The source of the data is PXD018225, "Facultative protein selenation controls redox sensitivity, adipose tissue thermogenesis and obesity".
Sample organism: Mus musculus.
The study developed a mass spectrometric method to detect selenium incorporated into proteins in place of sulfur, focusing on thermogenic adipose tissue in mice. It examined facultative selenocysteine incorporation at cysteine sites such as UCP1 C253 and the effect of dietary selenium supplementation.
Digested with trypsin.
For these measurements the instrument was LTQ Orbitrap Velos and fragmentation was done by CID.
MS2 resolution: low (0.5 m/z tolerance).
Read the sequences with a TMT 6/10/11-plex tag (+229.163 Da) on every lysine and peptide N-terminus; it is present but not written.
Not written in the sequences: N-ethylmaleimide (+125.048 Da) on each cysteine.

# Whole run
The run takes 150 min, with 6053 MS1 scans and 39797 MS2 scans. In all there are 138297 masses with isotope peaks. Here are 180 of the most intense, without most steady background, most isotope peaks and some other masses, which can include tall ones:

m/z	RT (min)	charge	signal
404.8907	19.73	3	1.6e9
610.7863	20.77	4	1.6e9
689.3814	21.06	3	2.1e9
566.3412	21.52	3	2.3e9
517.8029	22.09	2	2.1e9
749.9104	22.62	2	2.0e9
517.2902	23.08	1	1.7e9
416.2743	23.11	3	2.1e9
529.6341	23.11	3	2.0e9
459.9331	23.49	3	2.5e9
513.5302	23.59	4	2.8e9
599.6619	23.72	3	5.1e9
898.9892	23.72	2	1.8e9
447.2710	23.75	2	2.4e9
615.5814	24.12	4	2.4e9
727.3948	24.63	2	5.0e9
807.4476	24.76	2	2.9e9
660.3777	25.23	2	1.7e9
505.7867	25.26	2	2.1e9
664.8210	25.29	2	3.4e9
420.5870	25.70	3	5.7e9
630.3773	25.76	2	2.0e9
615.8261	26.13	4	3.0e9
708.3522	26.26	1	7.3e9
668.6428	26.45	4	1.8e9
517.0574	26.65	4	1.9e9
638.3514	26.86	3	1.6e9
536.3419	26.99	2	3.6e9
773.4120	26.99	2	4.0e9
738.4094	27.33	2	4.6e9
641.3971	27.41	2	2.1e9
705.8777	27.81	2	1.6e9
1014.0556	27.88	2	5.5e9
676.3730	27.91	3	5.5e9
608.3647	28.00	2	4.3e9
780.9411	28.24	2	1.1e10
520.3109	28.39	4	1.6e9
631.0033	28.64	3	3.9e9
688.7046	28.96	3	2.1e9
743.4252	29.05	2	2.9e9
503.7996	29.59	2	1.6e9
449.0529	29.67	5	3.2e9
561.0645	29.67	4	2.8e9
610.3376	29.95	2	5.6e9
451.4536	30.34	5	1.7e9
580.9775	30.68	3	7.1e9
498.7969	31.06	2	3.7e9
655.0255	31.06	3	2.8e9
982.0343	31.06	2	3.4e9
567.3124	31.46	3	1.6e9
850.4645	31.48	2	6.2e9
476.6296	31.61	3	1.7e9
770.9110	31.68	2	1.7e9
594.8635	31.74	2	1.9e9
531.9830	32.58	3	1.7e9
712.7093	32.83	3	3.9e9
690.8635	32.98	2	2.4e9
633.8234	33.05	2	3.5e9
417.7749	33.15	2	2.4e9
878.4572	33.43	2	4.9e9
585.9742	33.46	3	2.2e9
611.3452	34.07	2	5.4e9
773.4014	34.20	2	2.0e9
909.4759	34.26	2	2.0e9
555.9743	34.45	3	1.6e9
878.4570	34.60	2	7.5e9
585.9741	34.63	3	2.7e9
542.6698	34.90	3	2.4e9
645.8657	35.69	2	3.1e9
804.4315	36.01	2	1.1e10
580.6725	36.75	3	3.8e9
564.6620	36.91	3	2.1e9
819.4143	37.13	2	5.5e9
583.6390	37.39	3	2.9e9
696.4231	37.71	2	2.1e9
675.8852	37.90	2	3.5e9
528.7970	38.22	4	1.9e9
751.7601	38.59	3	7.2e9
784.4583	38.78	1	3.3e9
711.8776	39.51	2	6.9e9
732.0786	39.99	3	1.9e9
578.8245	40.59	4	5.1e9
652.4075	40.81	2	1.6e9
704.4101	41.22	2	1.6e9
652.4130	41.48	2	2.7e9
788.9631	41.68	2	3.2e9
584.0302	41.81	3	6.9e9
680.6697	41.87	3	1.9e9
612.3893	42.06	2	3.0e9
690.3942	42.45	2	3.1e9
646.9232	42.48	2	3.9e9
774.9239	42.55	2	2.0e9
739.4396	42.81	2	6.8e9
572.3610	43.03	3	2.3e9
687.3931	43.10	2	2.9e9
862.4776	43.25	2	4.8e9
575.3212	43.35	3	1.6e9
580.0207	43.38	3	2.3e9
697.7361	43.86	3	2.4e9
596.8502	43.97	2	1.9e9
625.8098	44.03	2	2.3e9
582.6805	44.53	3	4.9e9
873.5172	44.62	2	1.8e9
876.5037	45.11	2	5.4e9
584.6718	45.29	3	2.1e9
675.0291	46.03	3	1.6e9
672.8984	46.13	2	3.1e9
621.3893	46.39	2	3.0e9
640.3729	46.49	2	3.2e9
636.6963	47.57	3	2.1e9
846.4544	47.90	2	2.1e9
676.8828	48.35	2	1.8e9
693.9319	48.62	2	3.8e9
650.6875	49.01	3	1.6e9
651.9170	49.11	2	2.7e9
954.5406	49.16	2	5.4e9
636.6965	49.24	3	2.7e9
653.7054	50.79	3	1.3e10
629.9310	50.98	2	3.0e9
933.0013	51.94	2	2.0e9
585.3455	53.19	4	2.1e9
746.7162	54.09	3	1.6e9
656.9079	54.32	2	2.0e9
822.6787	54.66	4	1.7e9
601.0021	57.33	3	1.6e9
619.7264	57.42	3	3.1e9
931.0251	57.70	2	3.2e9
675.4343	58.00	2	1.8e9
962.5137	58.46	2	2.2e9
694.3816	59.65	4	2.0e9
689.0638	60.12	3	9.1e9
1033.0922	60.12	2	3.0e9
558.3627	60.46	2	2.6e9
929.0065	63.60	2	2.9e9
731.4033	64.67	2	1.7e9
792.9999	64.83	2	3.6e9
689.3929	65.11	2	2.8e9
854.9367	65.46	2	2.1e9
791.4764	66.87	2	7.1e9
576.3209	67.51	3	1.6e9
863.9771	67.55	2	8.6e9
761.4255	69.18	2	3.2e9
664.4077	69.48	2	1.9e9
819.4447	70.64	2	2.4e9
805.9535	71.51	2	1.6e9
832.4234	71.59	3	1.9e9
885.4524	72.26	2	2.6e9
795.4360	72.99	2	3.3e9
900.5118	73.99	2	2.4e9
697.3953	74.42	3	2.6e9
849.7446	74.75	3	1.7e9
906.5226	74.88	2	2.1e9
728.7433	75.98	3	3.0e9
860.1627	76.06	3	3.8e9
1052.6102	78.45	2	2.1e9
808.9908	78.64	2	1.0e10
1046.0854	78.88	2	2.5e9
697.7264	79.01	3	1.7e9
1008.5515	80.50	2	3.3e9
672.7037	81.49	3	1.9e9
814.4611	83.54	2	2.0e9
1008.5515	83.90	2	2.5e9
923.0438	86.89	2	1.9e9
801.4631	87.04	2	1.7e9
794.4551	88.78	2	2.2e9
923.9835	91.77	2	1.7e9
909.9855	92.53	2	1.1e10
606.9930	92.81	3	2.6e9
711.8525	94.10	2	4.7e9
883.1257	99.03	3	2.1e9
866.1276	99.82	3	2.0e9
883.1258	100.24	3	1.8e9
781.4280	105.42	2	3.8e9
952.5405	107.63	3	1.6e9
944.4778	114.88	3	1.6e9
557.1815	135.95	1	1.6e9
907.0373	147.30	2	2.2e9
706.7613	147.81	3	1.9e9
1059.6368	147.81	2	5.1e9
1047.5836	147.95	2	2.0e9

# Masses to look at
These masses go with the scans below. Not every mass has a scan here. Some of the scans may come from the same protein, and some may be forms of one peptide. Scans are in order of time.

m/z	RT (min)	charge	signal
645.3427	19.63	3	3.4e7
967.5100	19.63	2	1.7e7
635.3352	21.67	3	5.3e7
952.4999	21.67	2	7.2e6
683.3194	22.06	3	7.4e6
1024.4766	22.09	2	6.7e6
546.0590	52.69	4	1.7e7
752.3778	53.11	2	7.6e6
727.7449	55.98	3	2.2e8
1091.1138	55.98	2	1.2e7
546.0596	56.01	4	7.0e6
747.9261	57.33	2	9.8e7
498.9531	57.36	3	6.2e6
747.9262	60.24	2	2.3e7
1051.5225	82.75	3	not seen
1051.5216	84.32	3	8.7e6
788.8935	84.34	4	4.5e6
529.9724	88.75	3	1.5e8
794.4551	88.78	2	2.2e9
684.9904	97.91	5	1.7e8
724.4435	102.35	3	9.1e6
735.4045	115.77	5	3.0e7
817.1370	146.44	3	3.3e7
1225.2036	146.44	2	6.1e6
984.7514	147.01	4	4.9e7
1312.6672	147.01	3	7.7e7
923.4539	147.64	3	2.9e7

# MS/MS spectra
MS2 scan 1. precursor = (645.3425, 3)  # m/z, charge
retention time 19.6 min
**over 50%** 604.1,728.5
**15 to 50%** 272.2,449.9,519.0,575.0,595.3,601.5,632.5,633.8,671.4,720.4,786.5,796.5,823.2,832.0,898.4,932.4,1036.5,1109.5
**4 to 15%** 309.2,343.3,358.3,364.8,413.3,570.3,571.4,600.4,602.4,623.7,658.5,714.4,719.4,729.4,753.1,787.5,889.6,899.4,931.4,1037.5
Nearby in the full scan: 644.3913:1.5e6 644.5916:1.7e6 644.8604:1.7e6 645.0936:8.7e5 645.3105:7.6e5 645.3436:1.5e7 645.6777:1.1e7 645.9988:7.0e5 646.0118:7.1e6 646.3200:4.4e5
Fragment ions: 272.2 y2 | 343.3 y3 | 714.4 y7 | 898.4 y9 | 449.9 y9^2+ | 1109.5 y11 | 604.1 y12^2+ | 632.5 y13^2+ | 358.3 b1 | 600.4 b5 | 671.4 b6 | 728.5 b7 | 1036.5 b10 | 519.0 b10^2+ | 753.1 b15^2+ | 796.5 b16^2+ | 832.0 b17^2+ | 658.5 b13-18^2+ | 823.2 b17-18^2+ | 413.3 b8^2+ or y4-17 | 729.4 b7 iso1 | 899.4 y9 iso1 | 1037.5 b10 iso1
Potential peptides:
1. QAGGGAGPPNPSLNGSAPR | 99%
From: SHC-transforming protein 1 (Shc1, P98083)

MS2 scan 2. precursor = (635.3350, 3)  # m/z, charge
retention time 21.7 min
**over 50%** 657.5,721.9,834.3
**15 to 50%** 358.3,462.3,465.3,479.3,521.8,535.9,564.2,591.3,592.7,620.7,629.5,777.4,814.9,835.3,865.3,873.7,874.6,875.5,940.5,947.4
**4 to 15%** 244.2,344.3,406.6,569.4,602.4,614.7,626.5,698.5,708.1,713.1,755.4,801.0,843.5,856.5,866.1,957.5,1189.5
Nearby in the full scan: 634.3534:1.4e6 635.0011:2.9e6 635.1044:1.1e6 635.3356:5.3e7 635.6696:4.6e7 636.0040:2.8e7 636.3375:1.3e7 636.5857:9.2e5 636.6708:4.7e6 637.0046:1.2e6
Fragment ions: 462.3 y3 | 591.3 y4 | 777.4 y6 | 834.3 y7 | 947.4 y8 | 1189.5 y11 | 244.2 b2^2+ | 358.3 b4^2+ | 957.5 b7 | 479.3 b7^2+ | 535.9 b8^2+ | 564.2 b9^2+ | 592.7 b10^2+ | 657.5 b11^2+ | 721.9 b12^2+ | 814.9 b13^2+ | 865.3 b14^2+ | 465.3 y8-18^2+ | 569.4 b3-17 | 755.4 b5-17 | 940.5 b7-17 | 856.5 b14-18^2+ | 629.5 precursor-18^3+ | 835.3 y7 iso1
Potential peptides:
1. TRVEGGQLGGEEWTR | 99%
From: SHC-transforming protein 1 (Shc1, P98083)

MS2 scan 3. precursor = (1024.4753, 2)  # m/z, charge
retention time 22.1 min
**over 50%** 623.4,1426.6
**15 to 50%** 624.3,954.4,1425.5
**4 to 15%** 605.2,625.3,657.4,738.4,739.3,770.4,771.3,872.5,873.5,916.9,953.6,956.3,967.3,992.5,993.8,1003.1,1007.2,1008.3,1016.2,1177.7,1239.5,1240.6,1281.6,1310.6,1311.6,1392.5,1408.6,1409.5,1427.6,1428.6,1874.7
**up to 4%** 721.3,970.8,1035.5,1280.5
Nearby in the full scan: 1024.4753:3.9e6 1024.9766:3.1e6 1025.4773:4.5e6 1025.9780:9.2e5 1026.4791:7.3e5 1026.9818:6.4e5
Fragment ions: 623.4 y5 | 738.4 y6 | 956.3 y8 | 657.4 b5 | 872.5 b7 | 1035.5 b8 | 1239.5 b10 | 1310.6 b11 | 1425.5 b12 | 605.2 y5-18 | 721.3 y6-17 | 1408.6 b12-17 | 624.3 y5 iso1
Potential peptides:
1. GNAGQTNYGFAN(deam)STMER | 90%
From: Fatty acid synthase (Fasn, P19096)

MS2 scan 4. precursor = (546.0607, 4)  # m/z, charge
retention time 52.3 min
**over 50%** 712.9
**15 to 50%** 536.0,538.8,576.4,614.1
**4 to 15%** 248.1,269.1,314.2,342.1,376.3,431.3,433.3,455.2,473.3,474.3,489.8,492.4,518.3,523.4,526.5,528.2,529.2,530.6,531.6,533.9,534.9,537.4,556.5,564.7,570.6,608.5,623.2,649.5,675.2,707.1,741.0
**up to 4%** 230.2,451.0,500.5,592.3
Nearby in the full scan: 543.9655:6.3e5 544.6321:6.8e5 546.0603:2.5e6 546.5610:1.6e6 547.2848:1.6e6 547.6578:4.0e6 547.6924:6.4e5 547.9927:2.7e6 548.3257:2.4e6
Fragment ions: 376.3 y1 | 473.3 y2 | 492.4 y7^2+ | 536.0 y8^2+ | 592.3 y9^2+ | 649.5 y10^2+ | 556.5 b7^2+
Potential peptides:
1. CILLSNLSNTSHAPK | 99%
From: Fatty acid synthase (Fasn, P19096)

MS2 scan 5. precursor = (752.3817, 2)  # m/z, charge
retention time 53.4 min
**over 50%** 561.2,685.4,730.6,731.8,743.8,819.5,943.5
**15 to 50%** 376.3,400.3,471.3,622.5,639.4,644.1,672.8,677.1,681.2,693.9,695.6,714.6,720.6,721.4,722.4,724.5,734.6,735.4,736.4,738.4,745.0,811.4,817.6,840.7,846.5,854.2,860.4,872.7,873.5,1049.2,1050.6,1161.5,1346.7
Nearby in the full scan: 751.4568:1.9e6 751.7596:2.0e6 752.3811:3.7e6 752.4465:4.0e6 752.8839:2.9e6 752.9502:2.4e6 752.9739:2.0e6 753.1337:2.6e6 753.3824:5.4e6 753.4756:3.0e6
Fragment ions: 561.2 y4 | 860.4 y7 | 1161.5 y10 | 400.3 b2 | 644.1 b4 | 943.5 b7 | 743.8 precursor-18^2+
Potential peptides:
1. LGMLSPDGTCR | 99%
From: Fatty acid synthase (Fasn, P19096)

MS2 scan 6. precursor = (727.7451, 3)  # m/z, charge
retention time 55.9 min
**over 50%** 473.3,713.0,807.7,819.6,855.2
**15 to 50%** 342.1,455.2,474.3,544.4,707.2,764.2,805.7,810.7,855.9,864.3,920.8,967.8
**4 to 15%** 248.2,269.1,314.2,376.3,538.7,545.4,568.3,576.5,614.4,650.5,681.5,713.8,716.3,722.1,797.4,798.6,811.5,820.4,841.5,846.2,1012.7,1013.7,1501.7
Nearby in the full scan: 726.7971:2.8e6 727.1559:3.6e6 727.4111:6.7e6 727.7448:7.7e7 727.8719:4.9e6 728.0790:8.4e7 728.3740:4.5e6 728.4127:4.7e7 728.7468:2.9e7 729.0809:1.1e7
Fragment ions: 376.3 y1 | 473.3 y2 | 544.4 y3 | 681.5 y4 | 797.4 b4 | 707.2 b10^2+ | 819.6 b12^2+ | 855.2 b13^2+ | 455.2 y2-18 | 810.7 b12-18^2+ | 846.2 b13-18^2+ | 722.1 precursor-18^3+ | 474.3 y2 iso1 | 545.4 y3 iso1
Potential peptides:
1. CILLSNLSNTSHAPK | 90%
From: Fatty acid synthase (Fasn, P19096)

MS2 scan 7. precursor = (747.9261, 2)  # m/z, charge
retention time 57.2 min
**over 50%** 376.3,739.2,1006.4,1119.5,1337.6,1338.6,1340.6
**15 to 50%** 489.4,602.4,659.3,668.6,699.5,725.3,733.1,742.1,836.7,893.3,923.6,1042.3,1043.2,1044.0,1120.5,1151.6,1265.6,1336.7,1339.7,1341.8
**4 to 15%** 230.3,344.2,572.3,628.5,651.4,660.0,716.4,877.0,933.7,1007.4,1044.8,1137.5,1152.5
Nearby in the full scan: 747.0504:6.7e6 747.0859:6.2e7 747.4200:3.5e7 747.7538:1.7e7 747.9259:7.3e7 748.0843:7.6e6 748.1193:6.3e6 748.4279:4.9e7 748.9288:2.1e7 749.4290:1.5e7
Fragment ions: 376.3 y1 | 489.4 y2 | 602.4 y3 | 836.7 y5 | 923.6 y6 | 1151.6 y7 | 344.2 b1 | 572.3 b2 | 659.3 b3 | 893.3 b5 | 1006.4 b6 | 1119.5 b7 | 739.2 precursor-18^2+ | 1007.4 b6 iso1 | 1120.5 b7 iso1 | 1152.5 y7 iso1
Potential peptides:
1. NCSSFLIK | 99%
From: Large ribosomal subunit protein eL28 (Rpl28, P41105)

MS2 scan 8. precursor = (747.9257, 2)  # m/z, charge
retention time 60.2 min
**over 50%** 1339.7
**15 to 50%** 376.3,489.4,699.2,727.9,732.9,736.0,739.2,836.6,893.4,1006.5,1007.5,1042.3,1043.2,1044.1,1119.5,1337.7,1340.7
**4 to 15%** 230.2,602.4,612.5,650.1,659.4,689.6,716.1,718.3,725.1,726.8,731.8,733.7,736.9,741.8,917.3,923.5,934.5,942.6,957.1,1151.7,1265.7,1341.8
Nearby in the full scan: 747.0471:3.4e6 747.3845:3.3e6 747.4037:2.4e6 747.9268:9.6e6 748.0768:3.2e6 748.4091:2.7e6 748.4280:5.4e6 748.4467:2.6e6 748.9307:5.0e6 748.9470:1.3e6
Same precursor as scan 7, but 3 min later. The peaks in common include scan 7's b6, b7, y1, y2, y3, y5, y6 and y7.
Fragment ions: 376.3 y1 | 489.4 y2 | 602.4 y3 | 836.6 y5 | 923.5 y6 | 1151.7 y7 | 659.4 b3 | 893.4 b5 | 1006.5 b6 | 1119.5 b7 | 739.2 precursor-18^2+ | 1007.5 b6 iso1
Potential peptides:
1. NCSSFLIK | 99%
From: Large ribosomal subunit protein eL28 (Rpl28, P41105)

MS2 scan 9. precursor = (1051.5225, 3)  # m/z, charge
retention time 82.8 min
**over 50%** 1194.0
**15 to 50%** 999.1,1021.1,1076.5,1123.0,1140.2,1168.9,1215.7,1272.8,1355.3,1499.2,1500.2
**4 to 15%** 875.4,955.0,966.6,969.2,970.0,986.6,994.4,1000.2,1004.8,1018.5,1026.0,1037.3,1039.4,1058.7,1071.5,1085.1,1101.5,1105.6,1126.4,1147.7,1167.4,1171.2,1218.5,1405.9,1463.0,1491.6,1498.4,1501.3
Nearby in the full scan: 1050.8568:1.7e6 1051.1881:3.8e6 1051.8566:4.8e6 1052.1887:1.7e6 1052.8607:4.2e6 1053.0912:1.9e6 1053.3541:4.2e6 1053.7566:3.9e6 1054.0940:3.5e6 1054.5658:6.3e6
Fragment ions: 875.4 y8 | 1167.4 y10 | 969.2 y15^2+ | 1004.8 y16^2+ | 1168.9 y19^2+ | 1272.8 b20-18^2+
Potential peptides:
1. NTGSCQEAAAEVLKEYGAGVCSTR | 60%
From: Serine palmitoyltransferase 2 (Sptlc2, P97363), if the peptide is right

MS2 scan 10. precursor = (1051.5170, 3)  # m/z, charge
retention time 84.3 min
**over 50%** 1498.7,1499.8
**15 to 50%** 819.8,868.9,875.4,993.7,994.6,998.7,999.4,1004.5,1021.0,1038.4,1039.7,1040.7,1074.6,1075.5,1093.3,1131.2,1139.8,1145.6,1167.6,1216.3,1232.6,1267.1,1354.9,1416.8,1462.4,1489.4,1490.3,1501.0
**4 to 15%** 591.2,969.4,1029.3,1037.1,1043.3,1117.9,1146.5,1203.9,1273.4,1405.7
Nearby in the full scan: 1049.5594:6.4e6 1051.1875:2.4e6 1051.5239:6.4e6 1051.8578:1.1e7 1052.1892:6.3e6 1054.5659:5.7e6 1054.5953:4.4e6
Fragment ions: 591.2 y4 | 875.4 y8 | 1038.4 y9 | 1167.6 y10 | 819.8 y12^2+ | 868.9 y13^2+ | 969.4 y15^2+ | 1004.5 y16^2+ | 1354.9 y22^2+ | 1074.6 b7 | 1145.6 b8 | 1416.8 b11 | 993.7 b14^2+ | 1139.8 b16^2+ | 1203.9 b18^2+ | 1146.5 b8 iso1
Potential peptides:
1. NTGSCQEAAAEVLKEYGAGVCSTR | 90%
From: Serine palmitoyltransferase 2 (Sptlc2, P97363)

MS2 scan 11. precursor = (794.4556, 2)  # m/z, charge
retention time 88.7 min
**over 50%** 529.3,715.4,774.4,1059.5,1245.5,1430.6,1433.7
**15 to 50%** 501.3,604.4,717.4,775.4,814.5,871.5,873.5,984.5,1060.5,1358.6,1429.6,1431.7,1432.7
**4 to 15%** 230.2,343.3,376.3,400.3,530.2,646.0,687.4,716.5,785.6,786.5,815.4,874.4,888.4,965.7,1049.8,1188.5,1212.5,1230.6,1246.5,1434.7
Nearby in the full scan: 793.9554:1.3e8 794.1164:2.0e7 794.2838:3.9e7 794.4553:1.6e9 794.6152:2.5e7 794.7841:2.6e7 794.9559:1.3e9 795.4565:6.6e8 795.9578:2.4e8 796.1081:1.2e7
Fragment ions: 376.3 y1 | 604.4 y2 | 717.4 y3 | 774.4 y4 | 873.5 y5 | 1059.5 y6 | 1188.5 y7 | 1245.5 y8 | 343.3 b1 | 400.3 b2 | 529.3 b3 | 715.4 b4 | 814.5 b5 | 871.5 b6 | 984.5 b7 | 1212.5 b8 | 501.3 a3 | 785.6 precursor-18^2+ | 530.2 b3 iso1 | 716.5 b4 iso1 | 775.4 y4 iso1 | 815.4 b5 iso1 | 874.4 y5 iso1 | 1060.5 y6 iso1 | 1246.5 y8 iso1
Potential peptides:
1. LGEWVGLCK | 99%
From: Small ribosomal subunit protein eS12 (Rps12, P63323)

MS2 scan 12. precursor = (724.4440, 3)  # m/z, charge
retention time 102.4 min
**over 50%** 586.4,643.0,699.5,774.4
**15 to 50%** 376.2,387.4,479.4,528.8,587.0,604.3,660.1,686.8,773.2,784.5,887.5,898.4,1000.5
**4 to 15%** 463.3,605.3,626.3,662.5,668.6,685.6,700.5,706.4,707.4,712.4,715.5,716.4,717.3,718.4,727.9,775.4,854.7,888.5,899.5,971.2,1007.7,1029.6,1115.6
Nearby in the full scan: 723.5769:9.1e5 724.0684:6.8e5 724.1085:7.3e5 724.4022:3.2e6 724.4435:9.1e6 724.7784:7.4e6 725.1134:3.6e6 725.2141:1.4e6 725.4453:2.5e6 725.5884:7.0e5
Fragment ions: 376.2 y1 | 604.3 y2 | 717.3 y3 | 774.4 y4 | 887.5 y5 | 1000.5 y6 | 1115.6 y7 | 387.4 b3^2+ | 479.4 b5^2+ | 528.8 b6^2+ | 586.4 b7^2+ | 643.0 b8^2+ | 699.5 b9^2+ | 727.9 b10^2+ | 784.5 b11^2+ | 898.4 b12^2+ | 605.3 y2 iso1 | 718.4 y3 iso1 | 775.4 y4 iso1 | 888.5 y5 iso1
Potential peptides:
1. AKDALVDIIGICK | 99%
From: Replication protein A 70 kDa DNA-binding subunit (Rpa1, Q8VEE4)

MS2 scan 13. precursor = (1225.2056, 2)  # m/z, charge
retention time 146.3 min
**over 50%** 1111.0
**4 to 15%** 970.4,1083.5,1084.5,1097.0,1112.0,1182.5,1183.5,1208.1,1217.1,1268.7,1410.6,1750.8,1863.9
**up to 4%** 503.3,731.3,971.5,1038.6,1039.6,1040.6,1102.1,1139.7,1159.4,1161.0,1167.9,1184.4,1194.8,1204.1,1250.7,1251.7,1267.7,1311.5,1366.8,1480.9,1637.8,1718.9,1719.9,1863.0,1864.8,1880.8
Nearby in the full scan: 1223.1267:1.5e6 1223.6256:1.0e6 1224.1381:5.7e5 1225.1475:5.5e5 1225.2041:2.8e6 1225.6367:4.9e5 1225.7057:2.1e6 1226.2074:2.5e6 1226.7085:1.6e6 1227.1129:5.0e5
Fragment ions: 1040.6 y7 | 1267.7 y10 | 1366.8 y11 | 1718.9 y15 | 1038.6 y17^2+ | 503.3 b3 | 731.3 b4 | 970.4 b7 | 1083.5 b8 | 1182.5 b9 | 1863.0 b16 | 1111.0 b17^2+ | 1250.7 y10-17 | 1268.7 a11 | 1217.1 precursor-17^2+ | 971.5 b7 iso1 | 1084.5 b8 iso1 | 1183.5 b9 iso1
Potential peptides:
1. SGECPAALVGGINLLLKPN | 99%
From: Fatty acid synthase (Fasn, P19096)

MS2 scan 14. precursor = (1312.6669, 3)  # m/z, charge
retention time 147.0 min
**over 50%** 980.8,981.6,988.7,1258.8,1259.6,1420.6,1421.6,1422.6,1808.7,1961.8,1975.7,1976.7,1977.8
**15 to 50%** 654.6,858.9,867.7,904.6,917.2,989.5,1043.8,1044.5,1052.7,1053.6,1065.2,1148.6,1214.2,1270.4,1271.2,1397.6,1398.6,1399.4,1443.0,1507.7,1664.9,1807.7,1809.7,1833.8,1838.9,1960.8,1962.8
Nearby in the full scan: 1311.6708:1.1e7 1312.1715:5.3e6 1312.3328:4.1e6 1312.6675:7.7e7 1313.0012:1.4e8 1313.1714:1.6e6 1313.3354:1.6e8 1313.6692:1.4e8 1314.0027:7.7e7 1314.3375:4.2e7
Fragment ions: 1053.6 y8 | 1397.6 y11 | 1807.7 y15 | 904.6 y15^2+ | 1975.7 y17 | 988.7 y17^2+ | 1052.7 y18^2+ | 1258.8 y22^2+ | 1664.9 y29^2+ | 1420.6 b11 | 867.7 b14^2+ | 917.2 b15^2+ | 1960.8 b16 | 980.8 b16^2+ | 1065.2 b18^2+ | 1270.4 b22^2+ | 1043.8 y18-18^2+ or y18-17^2+ | 1398.6 y11 iso1 | 1421.6 b11 iso1
Potential peptides:
1. GHALGETLACLPSEVQPAPSLLSQEEWESLFSR | 90%
From: Fatty acid synthase (Fasn, P19096)

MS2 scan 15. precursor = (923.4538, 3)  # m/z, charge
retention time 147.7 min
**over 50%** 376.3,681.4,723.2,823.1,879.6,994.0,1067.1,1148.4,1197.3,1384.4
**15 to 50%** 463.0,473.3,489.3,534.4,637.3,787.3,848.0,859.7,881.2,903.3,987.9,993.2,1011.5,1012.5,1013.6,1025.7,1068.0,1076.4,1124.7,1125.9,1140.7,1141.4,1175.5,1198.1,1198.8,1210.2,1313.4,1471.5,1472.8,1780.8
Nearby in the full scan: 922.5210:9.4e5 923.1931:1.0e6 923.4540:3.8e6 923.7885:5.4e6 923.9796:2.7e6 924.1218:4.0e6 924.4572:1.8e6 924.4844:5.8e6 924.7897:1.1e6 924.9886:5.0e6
Fragment ions: 376.3 y1 | 489.3 y2 | 1011.5 y5 | 1124.7 y6 | 723.2 b11^2+ | 787.3 b12^2+ | 823.1 b13^2+ | 879.6 b14^2+ | 993.2 b15^2+ | 1067.1 b16^2+ | 1140.7 b17^2+ | 1197.3 b18^2+ | 1012.5 y5 iso1 | 1125.9 y6 iso1
Potential peptides:
1. MTPGCEAEAEAEALCFFIK | 60%
From: Fatty acid synthase (Fasn, P19096), if the peptide is right

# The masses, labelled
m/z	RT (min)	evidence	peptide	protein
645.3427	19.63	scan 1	QAGGGAGPPNPSLNGSAPR	Shc1
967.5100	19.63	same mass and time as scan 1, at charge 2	QAGGGAGPPNPSLNGSAPR	Shc1
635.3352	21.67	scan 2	TRVEGGQLGGEEWTR	Shc1
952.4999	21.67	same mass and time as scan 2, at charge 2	TRVEGGQLGGEEWTR	Shc1
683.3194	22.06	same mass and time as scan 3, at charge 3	GNAGQTNYGFAN(deam)STMER	Fasn
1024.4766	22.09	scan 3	GNAGQTNYGFAN(deam)STMER	Fasn
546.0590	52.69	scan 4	CILLSNLSNTSHAPK	Fasn
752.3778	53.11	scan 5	LGMLSPDGTCR	Fasn
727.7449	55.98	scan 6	CILLSNLSNTSHAPK	Fasn
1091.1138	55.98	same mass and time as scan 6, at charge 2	CILLSNLSNTSHAPK	Fasn
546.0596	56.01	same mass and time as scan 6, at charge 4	CILLSNLSNTSHAPK	Fasn
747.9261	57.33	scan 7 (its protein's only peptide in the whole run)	NCSSFLIK	Rpl28 (rests on one peptide)
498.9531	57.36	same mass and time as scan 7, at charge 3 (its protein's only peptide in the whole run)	NCSSFLIK	Rpl28 (rests on one peptide)
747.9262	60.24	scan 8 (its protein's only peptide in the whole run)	NCSSFLIK	Rpl28 (rests on one peptide)
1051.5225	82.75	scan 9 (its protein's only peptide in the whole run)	NTGSCQEAAAEVLKEYGAGVCSTR (uncertain)	Sptlc2, if the peptide is right (rests on one peptide)
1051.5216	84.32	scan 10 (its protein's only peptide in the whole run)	NTGSCQEAAAEVLKEYGAGVCSTR	Sptlc2 (rests on one peptide)
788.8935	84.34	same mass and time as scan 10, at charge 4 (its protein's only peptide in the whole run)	NTGSCQEAAAEVLKEYGAGVCSTR	Sptlc2 (rests on one peptide)
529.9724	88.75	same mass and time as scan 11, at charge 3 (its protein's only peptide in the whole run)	LGEWVGLCK	Rps12 (rests on one peptide)
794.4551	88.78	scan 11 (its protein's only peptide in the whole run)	LGEWVGLCK	Rps12 (rests on one peptide)
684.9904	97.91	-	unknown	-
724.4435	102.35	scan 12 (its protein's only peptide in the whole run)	AKDALVDIIGICK	Rpa1 (rests on one peptide)
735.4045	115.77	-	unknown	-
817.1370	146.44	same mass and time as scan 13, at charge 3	SGECPAALVGGINLLLKPN	Fasn
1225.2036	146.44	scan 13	SGECPAALVGGINLLLKPN	Fasn
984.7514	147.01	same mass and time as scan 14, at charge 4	GHALGETLACLPSEVQPAPSLLSQEEWESLFSR	Fasn
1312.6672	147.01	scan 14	GHALGETLACLPSEVQPAPSLLSQEEWESLFSR	Fasn
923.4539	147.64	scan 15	MTPGCEAEAEAEALCFFIK (uncertain)	Fasn, if the peptide is right

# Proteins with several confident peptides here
- Scans 1 and 2: 2 peptides of SHC-transforming protein 1 (Shc1, P98083). These scans cover residues 122-136 and 434-452 of its 579 residues.
- Scans 3, 4, 5, 6, 13 and 14: 5 peptides of Fatty acid synthase (Fasn, P19096). These scans cover residues 177-195, 203-213, 1345-1377, 1464-1478 and 2020-2036 of its 2504 residues. Scan 15 may belong here too.